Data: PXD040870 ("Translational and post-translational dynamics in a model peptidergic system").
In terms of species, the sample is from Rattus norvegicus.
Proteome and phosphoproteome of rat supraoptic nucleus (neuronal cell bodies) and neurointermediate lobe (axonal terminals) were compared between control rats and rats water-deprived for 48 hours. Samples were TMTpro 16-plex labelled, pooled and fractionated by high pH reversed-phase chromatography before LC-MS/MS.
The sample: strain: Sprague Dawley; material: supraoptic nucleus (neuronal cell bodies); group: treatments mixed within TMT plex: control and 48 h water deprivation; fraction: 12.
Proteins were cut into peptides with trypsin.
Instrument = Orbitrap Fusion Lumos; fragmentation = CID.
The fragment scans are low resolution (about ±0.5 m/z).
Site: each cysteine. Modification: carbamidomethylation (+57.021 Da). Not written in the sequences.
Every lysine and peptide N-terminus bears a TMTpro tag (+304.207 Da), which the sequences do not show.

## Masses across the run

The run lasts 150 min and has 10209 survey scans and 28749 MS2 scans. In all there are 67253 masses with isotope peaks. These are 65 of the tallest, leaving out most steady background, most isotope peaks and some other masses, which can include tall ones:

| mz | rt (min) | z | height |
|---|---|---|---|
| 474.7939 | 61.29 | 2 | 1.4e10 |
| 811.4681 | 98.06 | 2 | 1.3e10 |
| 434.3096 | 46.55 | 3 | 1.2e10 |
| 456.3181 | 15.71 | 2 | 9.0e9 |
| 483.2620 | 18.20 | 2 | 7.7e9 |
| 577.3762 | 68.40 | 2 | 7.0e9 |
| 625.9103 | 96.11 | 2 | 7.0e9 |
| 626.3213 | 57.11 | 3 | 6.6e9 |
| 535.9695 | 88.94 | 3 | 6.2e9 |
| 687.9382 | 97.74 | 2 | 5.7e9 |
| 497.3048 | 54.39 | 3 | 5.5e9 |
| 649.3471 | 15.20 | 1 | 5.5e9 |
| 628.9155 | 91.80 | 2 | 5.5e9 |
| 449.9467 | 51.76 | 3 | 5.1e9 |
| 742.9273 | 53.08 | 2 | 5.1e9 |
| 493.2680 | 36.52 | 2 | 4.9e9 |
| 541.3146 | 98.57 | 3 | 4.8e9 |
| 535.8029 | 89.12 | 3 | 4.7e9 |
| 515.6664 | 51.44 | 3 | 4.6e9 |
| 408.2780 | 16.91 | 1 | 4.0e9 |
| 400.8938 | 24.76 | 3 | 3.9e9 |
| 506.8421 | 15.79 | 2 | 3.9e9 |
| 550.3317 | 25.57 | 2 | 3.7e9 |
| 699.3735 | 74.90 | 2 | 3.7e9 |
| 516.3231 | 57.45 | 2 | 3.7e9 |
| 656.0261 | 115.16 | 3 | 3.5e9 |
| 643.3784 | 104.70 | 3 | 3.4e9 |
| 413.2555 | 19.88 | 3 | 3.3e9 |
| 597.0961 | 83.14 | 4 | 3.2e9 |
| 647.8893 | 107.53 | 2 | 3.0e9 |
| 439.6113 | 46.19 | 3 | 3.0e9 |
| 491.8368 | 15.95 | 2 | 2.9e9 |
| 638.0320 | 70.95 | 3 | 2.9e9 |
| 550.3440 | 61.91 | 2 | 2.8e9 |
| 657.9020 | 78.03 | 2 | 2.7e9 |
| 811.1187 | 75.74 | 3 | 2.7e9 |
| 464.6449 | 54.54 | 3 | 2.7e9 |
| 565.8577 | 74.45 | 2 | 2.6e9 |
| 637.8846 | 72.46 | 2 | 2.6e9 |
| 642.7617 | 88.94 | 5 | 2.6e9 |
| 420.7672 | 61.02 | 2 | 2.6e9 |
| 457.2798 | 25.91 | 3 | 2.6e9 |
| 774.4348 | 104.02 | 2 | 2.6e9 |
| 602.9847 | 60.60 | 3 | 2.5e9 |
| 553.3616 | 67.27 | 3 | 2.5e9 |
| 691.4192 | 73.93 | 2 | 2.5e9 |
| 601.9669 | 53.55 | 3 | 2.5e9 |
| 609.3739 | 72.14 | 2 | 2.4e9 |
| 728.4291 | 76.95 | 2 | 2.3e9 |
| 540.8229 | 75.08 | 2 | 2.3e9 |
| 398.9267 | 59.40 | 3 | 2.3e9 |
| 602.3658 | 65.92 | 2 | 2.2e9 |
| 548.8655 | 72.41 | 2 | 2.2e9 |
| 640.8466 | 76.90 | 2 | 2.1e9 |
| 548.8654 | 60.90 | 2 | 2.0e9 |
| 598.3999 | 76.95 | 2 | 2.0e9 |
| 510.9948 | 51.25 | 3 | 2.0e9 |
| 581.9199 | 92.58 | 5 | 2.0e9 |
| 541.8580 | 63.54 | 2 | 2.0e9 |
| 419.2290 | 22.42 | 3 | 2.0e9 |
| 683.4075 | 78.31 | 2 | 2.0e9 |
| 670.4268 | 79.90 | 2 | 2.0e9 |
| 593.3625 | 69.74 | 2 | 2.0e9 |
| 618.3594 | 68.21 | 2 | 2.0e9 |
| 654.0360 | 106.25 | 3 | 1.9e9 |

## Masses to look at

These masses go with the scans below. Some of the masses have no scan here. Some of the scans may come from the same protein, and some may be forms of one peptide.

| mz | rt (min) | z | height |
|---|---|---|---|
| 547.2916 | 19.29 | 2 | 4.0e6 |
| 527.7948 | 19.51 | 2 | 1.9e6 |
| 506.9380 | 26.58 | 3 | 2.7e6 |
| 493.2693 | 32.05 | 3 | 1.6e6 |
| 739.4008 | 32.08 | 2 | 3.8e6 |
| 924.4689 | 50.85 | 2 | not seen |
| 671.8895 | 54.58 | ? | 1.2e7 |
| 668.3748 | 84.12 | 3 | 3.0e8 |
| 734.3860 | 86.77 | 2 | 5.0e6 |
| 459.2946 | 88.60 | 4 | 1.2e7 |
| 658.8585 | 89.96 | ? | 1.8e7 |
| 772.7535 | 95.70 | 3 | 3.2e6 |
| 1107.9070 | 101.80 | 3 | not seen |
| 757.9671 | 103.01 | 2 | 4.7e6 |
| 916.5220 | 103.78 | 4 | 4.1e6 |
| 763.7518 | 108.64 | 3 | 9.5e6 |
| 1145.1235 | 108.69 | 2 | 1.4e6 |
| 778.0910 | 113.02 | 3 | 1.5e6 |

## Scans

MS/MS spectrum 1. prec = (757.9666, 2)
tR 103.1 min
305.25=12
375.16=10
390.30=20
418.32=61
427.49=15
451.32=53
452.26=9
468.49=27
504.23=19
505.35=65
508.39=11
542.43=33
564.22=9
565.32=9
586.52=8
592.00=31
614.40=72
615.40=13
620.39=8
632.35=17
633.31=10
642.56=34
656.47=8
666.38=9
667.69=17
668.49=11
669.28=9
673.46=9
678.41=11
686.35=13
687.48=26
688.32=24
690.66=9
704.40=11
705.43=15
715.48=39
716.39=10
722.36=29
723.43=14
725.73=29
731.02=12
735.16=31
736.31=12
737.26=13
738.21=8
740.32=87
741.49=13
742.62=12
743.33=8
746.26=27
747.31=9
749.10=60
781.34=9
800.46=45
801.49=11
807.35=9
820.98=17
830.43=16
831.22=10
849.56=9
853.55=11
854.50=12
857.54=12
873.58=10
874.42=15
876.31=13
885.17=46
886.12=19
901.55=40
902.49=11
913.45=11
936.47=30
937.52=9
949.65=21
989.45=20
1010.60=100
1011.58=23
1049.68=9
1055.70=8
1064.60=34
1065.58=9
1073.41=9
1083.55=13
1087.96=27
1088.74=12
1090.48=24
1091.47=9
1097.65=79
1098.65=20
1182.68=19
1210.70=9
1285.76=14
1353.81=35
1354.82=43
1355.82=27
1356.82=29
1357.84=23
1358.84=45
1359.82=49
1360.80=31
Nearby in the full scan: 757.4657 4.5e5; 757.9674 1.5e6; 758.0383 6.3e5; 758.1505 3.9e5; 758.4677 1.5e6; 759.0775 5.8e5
Proposed peptide: LSPLWYK (confidence 99%)
Peak labels: 390.30 (a1), 418.32 (b1), 451.32 (y1), 452.26 (y1 13C), 505.35 (b2), 614.40 (y2), 615.40 (y2 13C), 715.48 (b4), 716.39 (b4 13C), 749.10 (parent-H2O++), 800.46 (y3), 801.49 (y3 13C), 901.55 (b5), 902.49 (b5 13C), 913.45 (y4), 1010.60 (y5), 1011.58 (y5 13C), 1064.60 (b6), 1065.58 (b6 13C), 1097.65 (y6), 1098.65 (y6 13C)

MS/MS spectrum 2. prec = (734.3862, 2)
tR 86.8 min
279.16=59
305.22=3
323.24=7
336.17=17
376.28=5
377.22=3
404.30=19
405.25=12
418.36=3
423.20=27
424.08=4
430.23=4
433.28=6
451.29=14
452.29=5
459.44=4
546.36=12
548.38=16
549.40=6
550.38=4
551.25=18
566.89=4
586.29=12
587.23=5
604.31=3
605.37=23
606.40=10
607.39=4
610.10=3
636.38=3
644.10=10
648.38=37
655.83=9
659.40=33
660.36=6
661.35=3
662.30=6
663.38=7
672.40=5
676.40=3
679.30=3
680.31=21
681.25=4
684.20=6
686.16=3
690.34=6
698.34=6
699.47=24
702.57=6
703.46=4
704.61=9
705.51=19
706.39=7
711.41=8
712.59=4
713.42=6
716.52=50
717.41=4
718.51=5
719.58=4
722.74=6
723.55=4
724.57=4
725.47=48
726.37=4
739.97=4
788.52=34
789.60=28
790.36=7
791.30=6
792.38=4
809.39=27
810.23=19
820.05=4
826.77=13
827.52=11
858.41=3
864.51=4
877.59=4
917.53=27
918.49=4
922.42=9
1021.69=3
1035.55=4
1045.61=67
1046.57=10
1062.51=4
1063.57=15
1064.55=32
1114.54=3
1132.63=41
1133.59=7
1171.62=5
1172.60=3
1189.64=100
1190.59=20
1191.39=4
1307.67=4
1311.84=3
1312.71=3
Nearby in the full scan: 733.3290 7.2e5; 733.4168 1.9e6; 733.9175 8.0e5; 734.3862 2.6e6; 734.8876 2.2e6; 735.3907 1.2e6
Proposed peptide: QIIEEQSGPY (confidence 99%)
Peak labels: 279.16 (y2), 336.17 (y3), 423.20 (y4), 424.08 (y4 13C), 433.28 (b1), 546.36 (b2), 551.25 (y5), 659.40 (b3), 660.36 (b3 13C), 662.30 (y6-H2O), 680.31 (y6), 681.25 (y6 13C), 725.47 (parent-H2O++), 788.52 (b4), 809.39 (y7), 810.23 (y7 13C), 917.53 (b5), 918.49 (b5 13C), 922.42 (y8), 1035.55 (y9), 1045.61 (b6), 1046.57 (b6 13C), 1114.54 (b7-H2O), 1132.63 (b7), 1133.59 (b7 13C), 1171.62 (b8-H2O), 1189.64 (b8), 1190.59 (b8 13C)

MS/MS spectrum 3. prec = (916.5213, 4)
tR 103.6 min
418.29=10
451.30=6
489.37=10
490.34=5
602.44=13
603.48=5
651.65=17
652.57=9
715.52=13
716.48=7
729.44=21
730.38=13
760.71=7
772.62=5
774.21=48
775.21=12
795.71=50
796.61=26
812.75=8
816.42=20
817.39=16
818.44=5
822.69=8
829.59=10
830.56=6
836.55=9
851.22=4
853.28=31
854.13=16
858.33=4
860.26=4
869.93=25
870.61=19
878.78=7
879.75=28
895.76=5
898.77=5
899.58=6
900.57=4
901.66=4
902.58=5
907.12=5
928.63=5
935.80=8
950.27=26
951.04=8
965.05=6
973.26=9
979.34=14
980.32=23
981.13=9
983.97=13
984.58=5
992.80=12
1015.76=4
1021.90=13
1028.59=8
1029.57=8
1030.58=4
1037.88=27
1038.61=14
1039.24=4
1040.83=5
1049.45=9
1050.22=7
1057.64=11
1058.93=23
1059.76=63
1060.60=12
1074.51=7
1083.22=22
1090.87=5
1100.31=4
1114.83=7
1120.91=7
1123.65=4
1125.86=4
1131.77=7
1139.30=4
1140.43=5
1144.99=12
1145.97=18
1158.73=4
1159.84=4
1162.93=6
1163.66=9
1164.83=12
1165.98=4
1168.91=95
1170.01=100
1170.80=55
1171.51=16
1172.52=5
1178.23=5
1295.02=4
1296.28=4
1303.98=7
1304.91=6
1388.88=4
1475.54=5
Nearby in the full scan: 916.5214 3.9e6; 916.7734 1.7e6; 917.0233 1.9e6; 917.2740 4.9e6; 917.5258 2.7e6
Proposed peptide: LAILGGVEGKPAEDDKELVSPCLSPR (confidence 99%)
Peak labels: 418.29 (b1), 489.37 (b2), 602.44 (b3), 603.48 (b3 13C), 715.52 (b4), 716.48 (b4 13C), 729.44 (y6), 730.38 (y6 13C), 772.62 (b5), 774.21 (b10++), 795.71 (y11++), 816.42 (y7), 822.69 (b11++), 829.59 (b6), 830.56 (b6 13C), 836.55 (b16+++), 853.28 (y12++), 928.63 (b7), 950.27 (b19+++), 980.32 (b14++), 1028.59 (y9), 1037.88 (b15++), 1057.64 (b8), 1114.83 (b9)

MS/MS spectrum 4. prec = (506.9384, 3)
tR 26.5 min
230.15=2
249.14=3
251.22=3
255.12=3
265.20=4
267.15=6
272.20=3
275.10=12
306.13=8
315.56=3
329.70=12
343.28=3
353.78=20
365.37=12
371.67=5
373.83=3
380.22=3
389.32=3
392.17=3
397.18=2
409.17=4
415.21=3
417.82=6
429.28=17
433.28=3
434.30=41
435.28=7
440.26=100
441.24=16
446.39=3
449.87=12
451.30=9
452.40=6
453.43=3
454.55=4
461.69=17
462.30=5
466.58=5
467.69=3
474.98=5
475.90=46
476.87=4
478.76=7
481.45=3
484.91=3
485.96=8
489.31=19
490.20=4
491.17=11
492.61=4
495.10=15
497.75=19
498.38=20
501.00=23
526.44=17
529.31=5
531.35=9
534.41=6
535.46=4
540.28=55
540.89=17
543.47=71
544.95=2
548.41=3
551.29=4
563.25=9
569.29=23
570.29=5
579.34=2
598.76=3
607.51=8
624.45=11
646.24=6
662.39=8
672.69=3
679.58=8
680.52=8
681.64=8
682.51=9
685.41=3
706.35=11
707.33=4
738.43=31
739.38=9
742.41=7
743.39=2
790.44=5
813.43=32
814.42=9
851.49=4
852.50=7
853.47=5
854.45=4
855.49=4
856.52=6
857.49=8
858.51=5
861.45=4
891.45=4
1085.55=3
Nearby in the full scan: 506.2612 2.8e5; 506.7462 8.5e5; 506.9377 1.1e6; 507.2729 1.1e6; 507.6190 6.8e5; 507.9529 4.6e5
Proposed peptide: EPPGGAHEPAPR (confidence 99%)
Peak labels: 255.12 (y2-NH3), 272.20 (y2), 343.28 (y3), 353.78 (y6++), 434.30 (b1), 435.28 (b1 13C), 440.26 (y4), 441.24 (y4 13C), 475.90 (b7++), 495.10 (y10++), 501.00 (parent-H2O+++), 531.35 (b2 or b8-H2O++), 540.28 (b8++), 543.47 (y11++), 551.29 (y5-H2O), 569.29 (y5), 570.29 (y5 13C), 624.45 (b10++), 685.41 (b4), 706.35 (y6), 707.33 (y6 13C), 742.41 (b5), 743.39 (b5 13C), 813.43 (b6), 814.42 (b6 13C), 891.45 (y9), 1085.55 (y11)

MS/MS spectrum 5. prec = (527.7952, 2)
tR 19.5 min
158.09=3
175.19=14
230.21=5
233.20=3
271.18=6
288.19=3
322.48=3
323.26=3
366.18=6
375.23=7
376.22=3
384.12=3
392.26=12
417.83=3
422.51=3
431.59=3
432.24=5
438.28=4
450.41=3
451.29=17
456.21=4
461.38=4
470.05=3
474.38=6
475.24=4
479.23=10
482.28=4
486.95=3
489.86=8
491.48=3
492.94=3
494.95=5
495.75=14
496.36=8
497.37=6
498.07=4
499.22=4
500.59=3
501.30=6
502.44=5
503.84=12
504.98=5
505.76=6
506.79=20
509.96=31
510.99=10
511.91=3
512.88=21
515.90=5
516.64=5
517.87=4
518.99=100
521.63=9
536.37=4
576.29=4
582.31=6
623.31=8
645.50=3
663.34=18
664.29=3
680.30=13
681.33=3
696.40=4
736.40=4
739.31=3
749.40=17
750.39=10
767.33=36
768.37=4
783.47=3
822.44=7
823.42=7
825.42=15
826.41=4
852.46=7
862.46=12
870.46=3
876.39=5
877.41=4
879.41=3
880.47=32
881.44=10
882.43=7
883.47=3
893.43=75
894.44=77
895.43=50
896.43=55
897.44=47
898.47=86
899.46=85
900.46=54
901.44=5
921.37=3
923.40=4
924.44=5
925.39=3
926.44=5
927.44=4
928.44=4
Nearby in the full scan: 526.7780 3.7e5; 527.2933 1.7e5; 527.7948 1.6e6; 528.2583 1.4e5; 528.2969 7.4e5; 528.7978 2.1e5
Proposed peptide: SSGSGSLR (confidence 99%)
Peak labels: 158.09 (y1-NH3), 175.19 (y1), 271.18 (y2-NH3), 288.19 (y2), 375.23 (y3), 392.26 (b1), 432.24 (y4), 451.29 (a2), 479.23 (b2), 501.30 (y5-H2O), 518.99 (parent-H2O++), 536.37 (b3), 576.29 (y6), 623.31 (b4), 663.34 (y7), 664.29 (y7 13C), 680.30 (b5), 681.33 (b5 13C), 749.40 (b6-H2O), 750.39 (b6-H2O 13C), 767.33 (b6), 768.37 (b6 13C), 862.46 (b7-H2O), 880.47 (b7), 881.44 (b7 13C)

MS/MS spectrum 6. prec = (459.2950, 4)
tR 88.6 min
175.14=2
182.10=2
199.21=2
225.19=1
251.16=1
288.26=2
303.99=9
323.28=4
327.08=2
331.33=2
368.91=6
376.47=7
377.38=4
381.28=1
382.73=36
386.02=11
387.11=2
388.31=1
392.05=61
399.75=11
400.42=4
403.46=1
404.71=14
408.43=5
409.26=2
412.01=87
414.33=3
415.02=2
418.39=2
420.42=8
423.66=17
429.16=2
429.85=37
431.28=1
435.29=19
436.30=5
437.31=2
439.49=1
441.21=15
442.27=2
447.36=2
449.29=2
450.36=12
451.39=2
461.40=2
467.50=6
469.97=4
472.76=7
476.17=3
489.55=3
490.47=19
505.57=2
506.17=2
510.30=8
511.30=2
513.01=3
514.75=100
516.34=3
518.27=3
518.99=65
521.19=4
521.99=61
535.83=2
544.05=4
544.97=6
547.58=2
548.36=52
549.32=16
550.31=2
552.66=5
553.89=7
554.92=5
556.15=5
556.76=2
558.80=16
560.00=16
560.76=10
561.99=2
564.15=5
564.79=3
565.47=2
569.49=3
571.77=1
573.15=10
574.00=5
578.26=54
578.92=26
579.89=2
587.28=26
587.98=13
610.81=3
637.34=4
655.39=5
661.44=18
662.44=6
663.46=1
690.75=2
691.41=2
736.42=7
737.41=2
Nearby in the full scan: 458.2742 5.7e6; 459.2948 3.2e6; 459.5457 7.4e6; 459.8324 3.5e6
Proposed peptide: AIKDHLLFLR (confidence 95%)
Peak labels: 392.05 (b5+++), 399.75 (y6++), 429.85 (b6+++), 435.29 (y3), 436.30 (y3 13C), 518.99 (b4++), 548.36 (y4), 549.32 (y4 13C), 587.28 (b5++), 661.44 (y5), 662.44 (y5 13C)

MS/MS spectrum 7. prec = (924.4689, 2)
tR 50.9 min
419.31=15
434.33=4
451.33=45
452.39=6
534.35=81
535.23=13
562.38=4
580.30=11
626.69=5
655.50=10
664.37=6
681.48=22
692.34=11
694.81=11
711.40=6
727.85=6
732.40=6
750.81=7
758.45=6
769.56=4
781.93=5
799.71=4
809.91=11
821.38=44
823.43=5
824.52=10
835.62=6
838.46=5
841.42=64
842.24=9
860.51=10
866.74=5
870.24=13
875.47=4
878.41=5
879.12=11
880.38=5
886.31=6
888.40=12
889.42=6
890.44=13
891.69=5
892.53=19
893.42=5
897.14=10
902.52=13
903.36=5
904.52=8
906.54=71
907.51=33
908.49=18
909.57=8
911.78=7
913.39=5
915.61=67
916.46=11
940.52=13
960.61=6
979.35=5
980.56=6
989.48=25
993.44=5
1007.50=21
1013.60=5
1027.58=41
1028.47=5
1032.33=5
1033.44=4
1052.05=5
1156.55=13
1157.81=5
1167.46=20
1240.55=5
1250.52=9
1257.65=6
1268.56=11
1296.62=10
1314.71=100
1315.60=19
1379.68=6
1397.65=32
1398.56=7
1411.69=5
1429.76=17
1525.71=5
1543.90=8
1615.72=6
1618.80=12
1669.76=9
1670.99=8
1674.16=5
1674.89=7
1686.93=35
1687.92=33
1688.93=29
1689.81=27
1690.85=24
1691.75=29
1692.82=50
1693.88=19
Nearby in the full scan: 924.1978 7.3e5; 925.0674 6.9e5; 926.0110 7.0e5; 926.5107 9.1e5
Proposed peptide: NDGTESVCTEK (confidence 99%)
Peak labels: 419.31 (b1), 434.33 (y1-NH3), 451.33 (y1), 452.39 (y1 13C), 534.35 (b2), 535.23 (b2 13C), 562.38 (y2-H2O), 580.30 (y2), 681.48 (y3), 692.34 (b4), 821.38 (b5), 823.43 (y4-H2O), 824.52 (y4-NH3), 841.42 (y4), 842.24 (y4 13C), 890.44 (b6-H2O), 908.49 (b6), 909.57 (b6 13C), 915.61 (parent-H2O++), 940.52 (y5), 989.48 (b7-H2O), 1007.50 (b7), 1027.58 (y6), 1028.47 (y6 13C), 1156.55 (y7), 1167.46 (b8), 1250.52 (b9-H2O), 1257.65 (y8), 1268.56 (b9), 1296.62 (y9-H2O), 1314.71 (y9), 1315.60 (y9 13C), 1379.68 (b10-H2O), 1397.65 (b10), 1398.56 (b10 13C), 1411.69 (y10-H2O), 1429.76 (y10)

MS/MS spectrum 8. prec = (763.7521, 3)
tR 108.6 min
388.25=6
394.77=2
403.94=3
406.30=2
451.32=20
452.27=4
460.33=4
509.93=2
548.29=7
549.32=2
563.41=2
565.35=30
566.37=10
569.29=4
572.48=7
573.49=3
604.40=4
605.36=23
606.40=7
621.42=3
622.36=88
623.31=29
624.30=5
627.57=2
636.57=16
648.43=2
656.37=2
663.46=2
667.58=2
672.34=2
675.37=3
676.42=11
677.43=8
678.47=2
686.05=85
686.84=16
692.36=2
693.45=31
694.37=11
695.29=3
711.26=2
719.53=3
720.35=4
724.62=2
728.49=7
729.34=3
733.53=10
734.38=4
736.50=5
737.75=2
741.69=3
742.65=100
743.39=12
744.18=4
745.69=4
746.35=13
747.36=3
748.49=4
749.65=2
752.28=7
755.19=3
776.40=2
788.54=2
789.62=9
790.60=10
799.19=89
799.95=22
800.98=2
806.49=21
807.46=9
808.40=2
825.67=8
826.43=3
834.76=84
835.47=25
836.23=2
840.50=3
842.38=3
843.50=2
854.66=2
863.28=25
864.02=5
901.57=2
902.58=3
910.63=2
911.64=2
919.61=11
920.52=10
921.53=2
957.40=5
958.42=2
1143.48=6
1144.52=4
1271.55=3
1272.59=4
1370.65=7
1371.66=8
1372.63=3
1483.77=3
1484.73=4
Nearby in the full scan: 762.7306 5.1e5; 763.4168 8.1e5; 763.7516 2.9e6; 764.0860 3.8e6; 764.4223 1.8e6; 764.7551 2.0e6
Proposed peptide: TYSWDN(deam)AQVILAGNK (confidence 90%)
Peak labels: 406.30 (b1), 451.32 (y1), 452.27 (y1 13C), 460.33 (y6++), 548.29 (y2-NH3), 549.32 (y2-NH3 13C), 565.35 (y2), 566.37 (y2 13C), 569.29 (b2), 604.40 (y3-H2O), 605.36 (y3-NH3), 606.40 (y3-NH3 13C), 622.36 (y3), 623.31 (y3 13C), 636.57 (b8++), 656.37 (b3), 675.37 (y4-H2O), 676.42 (y4-NH3), 686.05 (b9++), 693.45 (y4), 694.37 (y4 13C), 733.53 (b10-H2O++), 742.65 (b10++), 799.19 (b11++), 806.49 (y5), 807.46 (y5 13C), 834.76 (b12++), 842.38 (b4), 843.50 (b4 13C), 863.28 (b13++), 902.58 (y6-NH3), 919.61 (y6), 957.40 (b5), 958.42 (b5 13C), 1143.48 (b7), 1144.52 (b7 13C), 1271.55 (b8), 1370.65 (b9), 1483.77 (b10)

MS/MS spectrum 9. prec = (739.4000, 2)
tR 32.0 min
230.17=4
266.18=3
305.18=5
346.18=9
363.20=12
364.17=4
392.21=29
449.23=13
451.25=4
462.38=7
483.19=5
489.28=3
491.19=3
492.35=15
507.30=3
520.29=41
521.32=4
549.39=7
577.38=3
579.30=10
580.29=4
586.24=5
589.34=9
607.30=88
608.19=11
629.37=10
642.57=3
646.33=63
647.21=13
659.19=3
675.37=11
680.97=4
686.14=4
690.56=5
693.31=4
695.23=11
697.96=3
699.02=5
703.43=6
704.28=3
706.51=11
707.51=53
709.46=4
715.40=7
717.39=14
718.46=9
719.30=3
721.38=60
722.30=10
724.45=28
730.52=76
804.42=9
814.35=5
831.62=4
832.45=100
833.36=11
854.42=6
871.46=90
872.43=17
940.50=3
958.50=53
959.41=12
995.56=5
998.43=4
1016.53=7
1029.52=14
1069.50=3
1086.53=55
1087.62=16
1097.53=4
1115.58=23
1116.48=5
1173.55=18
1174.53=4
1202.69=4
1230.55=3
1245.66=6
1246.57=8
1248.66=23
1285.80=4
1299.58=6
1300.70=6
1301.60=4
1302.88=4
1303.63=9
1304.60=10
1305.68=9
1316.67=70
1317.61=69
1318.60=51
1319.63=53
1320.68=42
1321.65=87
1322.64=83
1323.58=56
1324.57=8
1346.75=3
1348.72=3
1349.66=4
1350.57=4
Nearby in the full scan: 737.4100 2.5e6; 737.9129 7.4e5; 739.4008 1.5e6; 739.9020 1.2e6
Proposed peptide: SGASPQPSVSTR (confidence 99%)
Peak labels: 346.18 (y3-NH3), 363.20 (y3), 392.21 (b1), 449.23 (b2), 462.38 (y4), 492.35 (a3), 520.29 (b3), 521.32 (b3 13C), 549.39 (y5), 579.30 (a4), 589.34 (b4-H2O), 607.30 (b4), 608.19 (b4 13C), 629.37 (y6-NH3), 646.33 (y6), 647.21 (y6 13C), 730.52 (parent-H2O++), 804.42 (a6), 814.35 (b6-H2O), 832.45 (b6), 833.36 (b6 13C), 854.42 (y8-NH3), 871.46 (y8), 872.43 (y8 13C), 940.50 (y9-H2O), 958.50 (y9), 959.41 (y9 13C), 998.43 (b8-H2O), 1016.53 (b8), 1029.52 (y10), 1069.50 (y11-NH3), 1086.53 (y11), 1087.62 (y11 13C), 1097.53 (b9-H2O), 1115.58 (b9), 1116.48 (b9 13C), 1202.69 (b10), 1303.63 (b11)

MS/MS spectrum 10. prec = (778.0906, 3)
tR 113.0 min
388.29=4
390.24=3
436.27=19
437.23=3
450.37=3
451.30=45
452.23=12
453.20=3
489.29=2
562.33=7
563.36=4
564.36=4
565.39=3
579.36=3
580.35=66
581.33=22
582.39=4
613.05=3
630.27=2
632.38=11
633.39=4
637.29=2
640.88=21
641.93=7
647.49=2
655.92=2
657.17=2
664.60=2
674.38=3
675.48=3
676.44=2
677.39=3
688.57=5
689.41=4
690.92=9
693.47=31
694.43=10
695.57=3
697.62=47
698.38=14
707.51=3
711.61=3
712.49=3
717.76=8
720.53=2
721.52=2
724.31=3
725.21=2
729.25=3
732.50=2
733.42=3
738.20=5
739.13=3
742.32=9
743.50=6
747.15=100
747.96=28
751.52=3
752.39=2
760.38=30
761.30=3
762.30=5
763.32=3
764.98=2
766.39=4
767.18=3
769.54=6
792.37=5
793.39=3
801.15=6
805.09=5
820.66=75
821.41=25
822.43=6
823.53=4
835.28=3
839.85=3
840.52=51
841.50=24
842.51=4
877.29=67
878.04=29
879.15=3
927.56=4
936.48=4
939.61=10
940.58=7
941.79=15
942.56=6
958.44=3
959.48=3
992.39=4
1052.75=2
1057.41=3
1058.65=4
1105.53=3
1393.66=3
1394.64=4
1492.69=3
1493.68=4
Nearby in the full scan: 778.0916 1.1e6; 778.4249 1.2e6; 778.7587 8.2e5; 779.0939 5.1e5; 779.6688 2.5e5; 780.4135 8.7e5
Proposed peptide: MPVCGSTGDALVFIEK (confidence 99%)
Peak labels: 436.27 (b1), 437.23 (b1 13C), 451.30 (y1), 452.23 (y1 13C), 580.35 (y2), 581.33 (y2 13C), 632.38 (b3), 633.39 (b3 13C), 640.88 (b10++), 675.48 (y3-H2O), 693.47 (y3), 694.43 (y3 13C), 697.62 (b11++), 742.32 (y11++), 747.15 (b12++), 792.37 (b4), 793.39 (b4 13C), 820.66 (b13++), 821.41 (a5), 840.52 (y4), 841.50 (y4 13C), 877.29 (b14++), 936.48 (b6), 939.61 (y5), 940.58 (y5 13C), 941.79 (b15++), 1052.75 (y6), 1393.66 (b11), 1492.69 (b12)

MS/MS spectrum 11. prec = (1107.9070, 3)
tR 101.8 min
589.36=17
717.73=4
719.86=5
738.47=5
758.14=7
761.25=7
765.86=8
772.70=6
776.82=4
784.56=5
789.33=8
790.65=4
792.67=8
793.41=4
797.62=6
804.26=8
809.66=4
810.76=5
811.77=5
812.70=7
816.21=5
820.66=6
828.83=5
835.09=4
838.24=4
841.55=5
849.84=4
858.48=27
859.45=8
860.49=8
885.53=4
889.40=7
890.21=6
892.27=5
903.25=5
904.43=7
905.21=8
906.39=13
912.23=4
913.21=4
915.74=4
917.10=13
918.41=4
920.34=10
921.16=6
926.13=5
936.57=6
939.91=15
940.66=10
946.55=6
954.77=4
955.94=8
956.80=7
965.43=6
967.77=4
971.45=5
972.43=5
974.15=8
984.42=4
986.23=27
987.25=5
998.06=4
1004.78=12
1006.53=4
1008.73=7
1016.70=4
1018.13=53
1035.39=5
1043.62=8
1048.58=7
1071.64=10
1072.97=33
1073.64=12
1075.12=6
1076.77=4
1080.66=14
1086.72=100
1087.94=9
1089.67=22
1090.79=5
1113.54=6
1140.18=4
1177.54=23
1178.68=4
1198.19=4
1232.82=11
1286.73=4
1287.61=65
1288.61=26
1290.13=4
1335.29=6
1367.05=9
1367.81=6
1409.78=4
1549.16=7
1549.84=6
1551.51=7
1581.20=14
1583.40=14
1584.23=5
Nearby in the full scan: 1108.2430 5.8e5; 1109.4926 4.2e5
Proposed peptide: QAFSM(ox)YEPGSALKPFGGAPGDELATR (confidence 99%)
Peak labels: 589.36 (y5), 738.47 (b4), 858.48 (y8), 859.45 (y8 13C), 860.49 (y14++), 885.53 (b5), 917.10 (y15++), 1018.13 (b13++), 1043.62 (y11), 1048.58 (b6), 1072.97 (y19++), 1140.18 (b15++), 1177.54 (b7), 1178.68 (b7 13C), 1232.82 (b18++), 1287.61 (y13), 1288.61 (y13 13C), 1367.05 (b21++), 1409.78 (y24++)

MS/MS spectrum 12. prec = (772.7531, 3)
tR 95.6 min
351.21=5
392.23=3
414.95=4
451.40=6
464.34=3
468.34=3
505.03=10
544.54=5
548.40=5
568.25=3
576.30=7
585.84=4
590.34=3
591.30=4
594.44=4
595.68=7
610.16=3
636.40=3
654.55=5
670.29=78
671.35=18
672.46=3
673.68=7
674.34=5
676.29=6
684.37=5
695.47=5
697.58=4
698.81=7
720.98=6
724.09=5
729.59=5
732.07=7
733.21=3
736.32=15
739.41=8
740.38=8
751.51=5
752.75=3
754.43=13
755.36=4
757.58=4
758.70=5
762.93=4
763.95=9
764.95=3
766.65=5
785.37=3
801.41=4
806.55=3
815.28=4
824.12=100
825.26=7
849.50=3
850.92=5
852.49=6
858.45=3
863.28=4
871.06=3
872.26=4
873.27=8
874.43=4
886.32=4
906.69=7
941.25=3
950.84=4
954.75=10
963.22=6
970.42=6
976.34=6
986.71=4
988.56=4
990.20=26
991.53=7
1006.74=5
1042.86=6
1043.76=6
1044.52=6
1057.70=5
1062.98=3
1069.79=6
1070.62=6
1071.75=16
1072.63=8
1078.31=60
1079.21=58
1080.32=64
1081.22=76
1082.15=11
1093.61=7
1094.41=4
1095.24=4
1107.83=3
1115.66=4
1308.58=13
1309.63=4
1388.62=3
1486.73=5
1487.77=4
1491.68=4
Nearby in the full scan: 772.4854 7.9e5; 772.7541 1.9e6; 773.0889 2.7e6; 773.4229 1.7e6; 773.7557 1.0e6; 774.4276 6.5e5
Proposed peptide: SLAYLRPLQGQDFGGAYR (confidence 99%)
Peak labels: 392.23 (b1), 505.03 (b6++), 548.40 (a3), 576.30 (b3), 670.29 (y6), 671.35 (y6 13C), 739.41 (b4), 785.37 (y7), 824.12 (b12++), 852.49 (b5), 954.75 (b15++), 970.42 (y9), 990.20 (b16++), 991.53 (b6-NH3), 1071.75 (b17++), 1308.58 (y12), 1309.63 (y12 13C)

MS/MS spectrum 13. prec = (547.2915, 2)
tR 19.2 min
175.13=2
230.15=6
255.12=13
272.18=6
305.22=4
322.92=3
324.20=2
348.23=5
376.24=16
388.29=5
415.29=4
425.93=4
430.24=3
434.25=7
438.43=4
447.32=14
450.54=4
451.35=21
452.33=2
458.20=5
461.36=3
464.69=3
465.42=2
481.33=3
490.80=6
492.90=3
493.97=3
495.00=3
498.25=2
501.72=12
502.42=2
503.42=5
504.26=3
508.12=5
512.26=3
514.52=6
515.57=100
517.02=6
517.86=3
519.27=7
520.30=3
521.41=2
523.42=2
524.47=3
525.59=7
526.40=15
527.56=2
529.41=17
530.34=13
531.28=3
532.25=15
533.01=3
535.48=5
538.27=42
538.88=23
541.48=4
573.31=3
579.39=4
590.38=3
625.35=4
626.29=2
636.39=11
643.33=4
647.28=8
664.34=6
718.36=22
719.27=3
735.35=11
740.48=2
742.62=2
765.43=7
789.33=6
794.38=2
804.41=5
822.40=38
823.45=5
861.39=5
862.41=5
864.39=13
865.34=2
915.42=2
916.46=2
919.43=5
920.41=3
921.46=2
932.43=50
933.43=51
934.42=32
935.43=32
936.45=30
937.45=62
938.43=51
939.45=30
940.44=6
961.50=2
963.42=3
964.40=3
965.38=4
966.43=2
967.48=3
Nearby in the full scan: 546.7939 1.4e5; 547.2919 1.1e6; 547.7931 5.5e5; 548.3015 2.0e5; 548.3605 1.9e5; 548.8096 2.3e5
Proposed peptide: AAGCASPR (confidence 99%)
Peak labels: 175.13 (y1), 255.12 (y2-NH3), 272.18 (y2), 348.23 (a1), 376.24 (b1), 430.24 (y4), 447.32 (b2), 538.27 (parent-H2O++), 636.39 (a4), 647.28 (y6), 664.34 (b4), 718.36 (y7), 719.27 (y7 13C), 735.35 (b5), 804.41 (b6-H2O), 822.40 (b6), 823.45 (b6 13C), 919.43 (b7), 920.41 (b7 13C)

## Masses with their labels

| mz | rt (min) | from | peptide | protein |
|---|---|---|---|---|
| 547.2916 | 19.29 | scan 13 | AAGCASPR | Cacna1a |
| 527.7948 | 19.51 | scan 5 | SSGSGSLR | Dlg1 (or a close relative) |
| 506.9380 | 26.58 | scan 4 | EPPGGAHEPAPR | Cacna1a |
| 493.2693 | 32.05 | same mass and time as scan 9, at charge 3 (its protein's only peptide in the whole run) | SGASPQPSVSTR | C5h1orf122 (rests on one peptide) |
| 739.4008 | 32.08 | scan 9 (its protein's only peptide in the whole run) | SGASPQPSVSTR | C5h1orf122 (rests on one peptide) |
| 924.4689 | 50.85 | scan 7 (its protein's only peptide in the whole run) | NDGTESVCTEK | Gtf3c5 (rests on one peptide) |
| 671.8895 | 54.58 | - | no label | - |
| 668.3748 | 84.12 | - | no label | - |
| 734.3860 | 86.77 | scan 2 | QIIEEQSGPY | Dlg1 |
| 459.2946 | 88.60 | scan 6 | AIKDHLLFLR | Nbas |
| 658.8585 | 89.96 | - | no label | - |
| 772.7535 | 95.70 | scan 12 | SLAYLRPLQGQDFGGAYR | Nbas |
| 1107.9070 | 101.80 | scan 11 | QAFSM(ox)YEPGSALKPFGGAPGDELATR | Git1 |
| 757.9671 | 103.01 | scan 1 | LSPLWYK | Reln |
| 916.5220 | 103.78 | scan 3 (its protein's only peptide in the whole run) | LAILGGVEGKPAEDDKELVSPCLSPR | Entpd6 (rests on one peptide) |
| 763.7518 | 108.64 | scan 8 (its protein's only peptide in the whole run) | TYSWDN(deam)AQVILAGNK | Rab3c (rests on one peptide) |
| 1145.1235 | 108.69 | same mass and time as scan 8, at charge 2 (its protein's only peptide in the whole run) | TYSWDN(deam)AQVILAGNK | Rab3c (rests on one peptide) |
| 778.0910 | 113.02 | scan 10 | MPVCGSTGDALVFIEK | Reln |

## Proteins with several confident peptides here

- Scans 1 and 10: 2 peptides of Reelin (Reln, P58751). These scans cover residues 1460-1466 and 2346-2361 of its 3462 residues.
- Scans 2 and 5: 2 peptides of Disks large homolog 1 (Dlg1, Q62696). These scans cover residues 569-576 and 893-902 of its 911 residues. 1 of the peptides could also come from a close relative.
- Scans 4 and 13: 2 peptides of Voltage-dependent P/Q-type calcium channel subunit alpha (Cacna1a, A0A0G2JXK1). These scans cover residues 2396-2407 and 2414-2421 of its 2458 residues.
- Scans 6 and 12: 2 peptides of NBAS subunit of NRZ tethering complex (Nbas, F1M0U5). These scans cover residues 89-98 and 1474-1491 of its 2393 residues.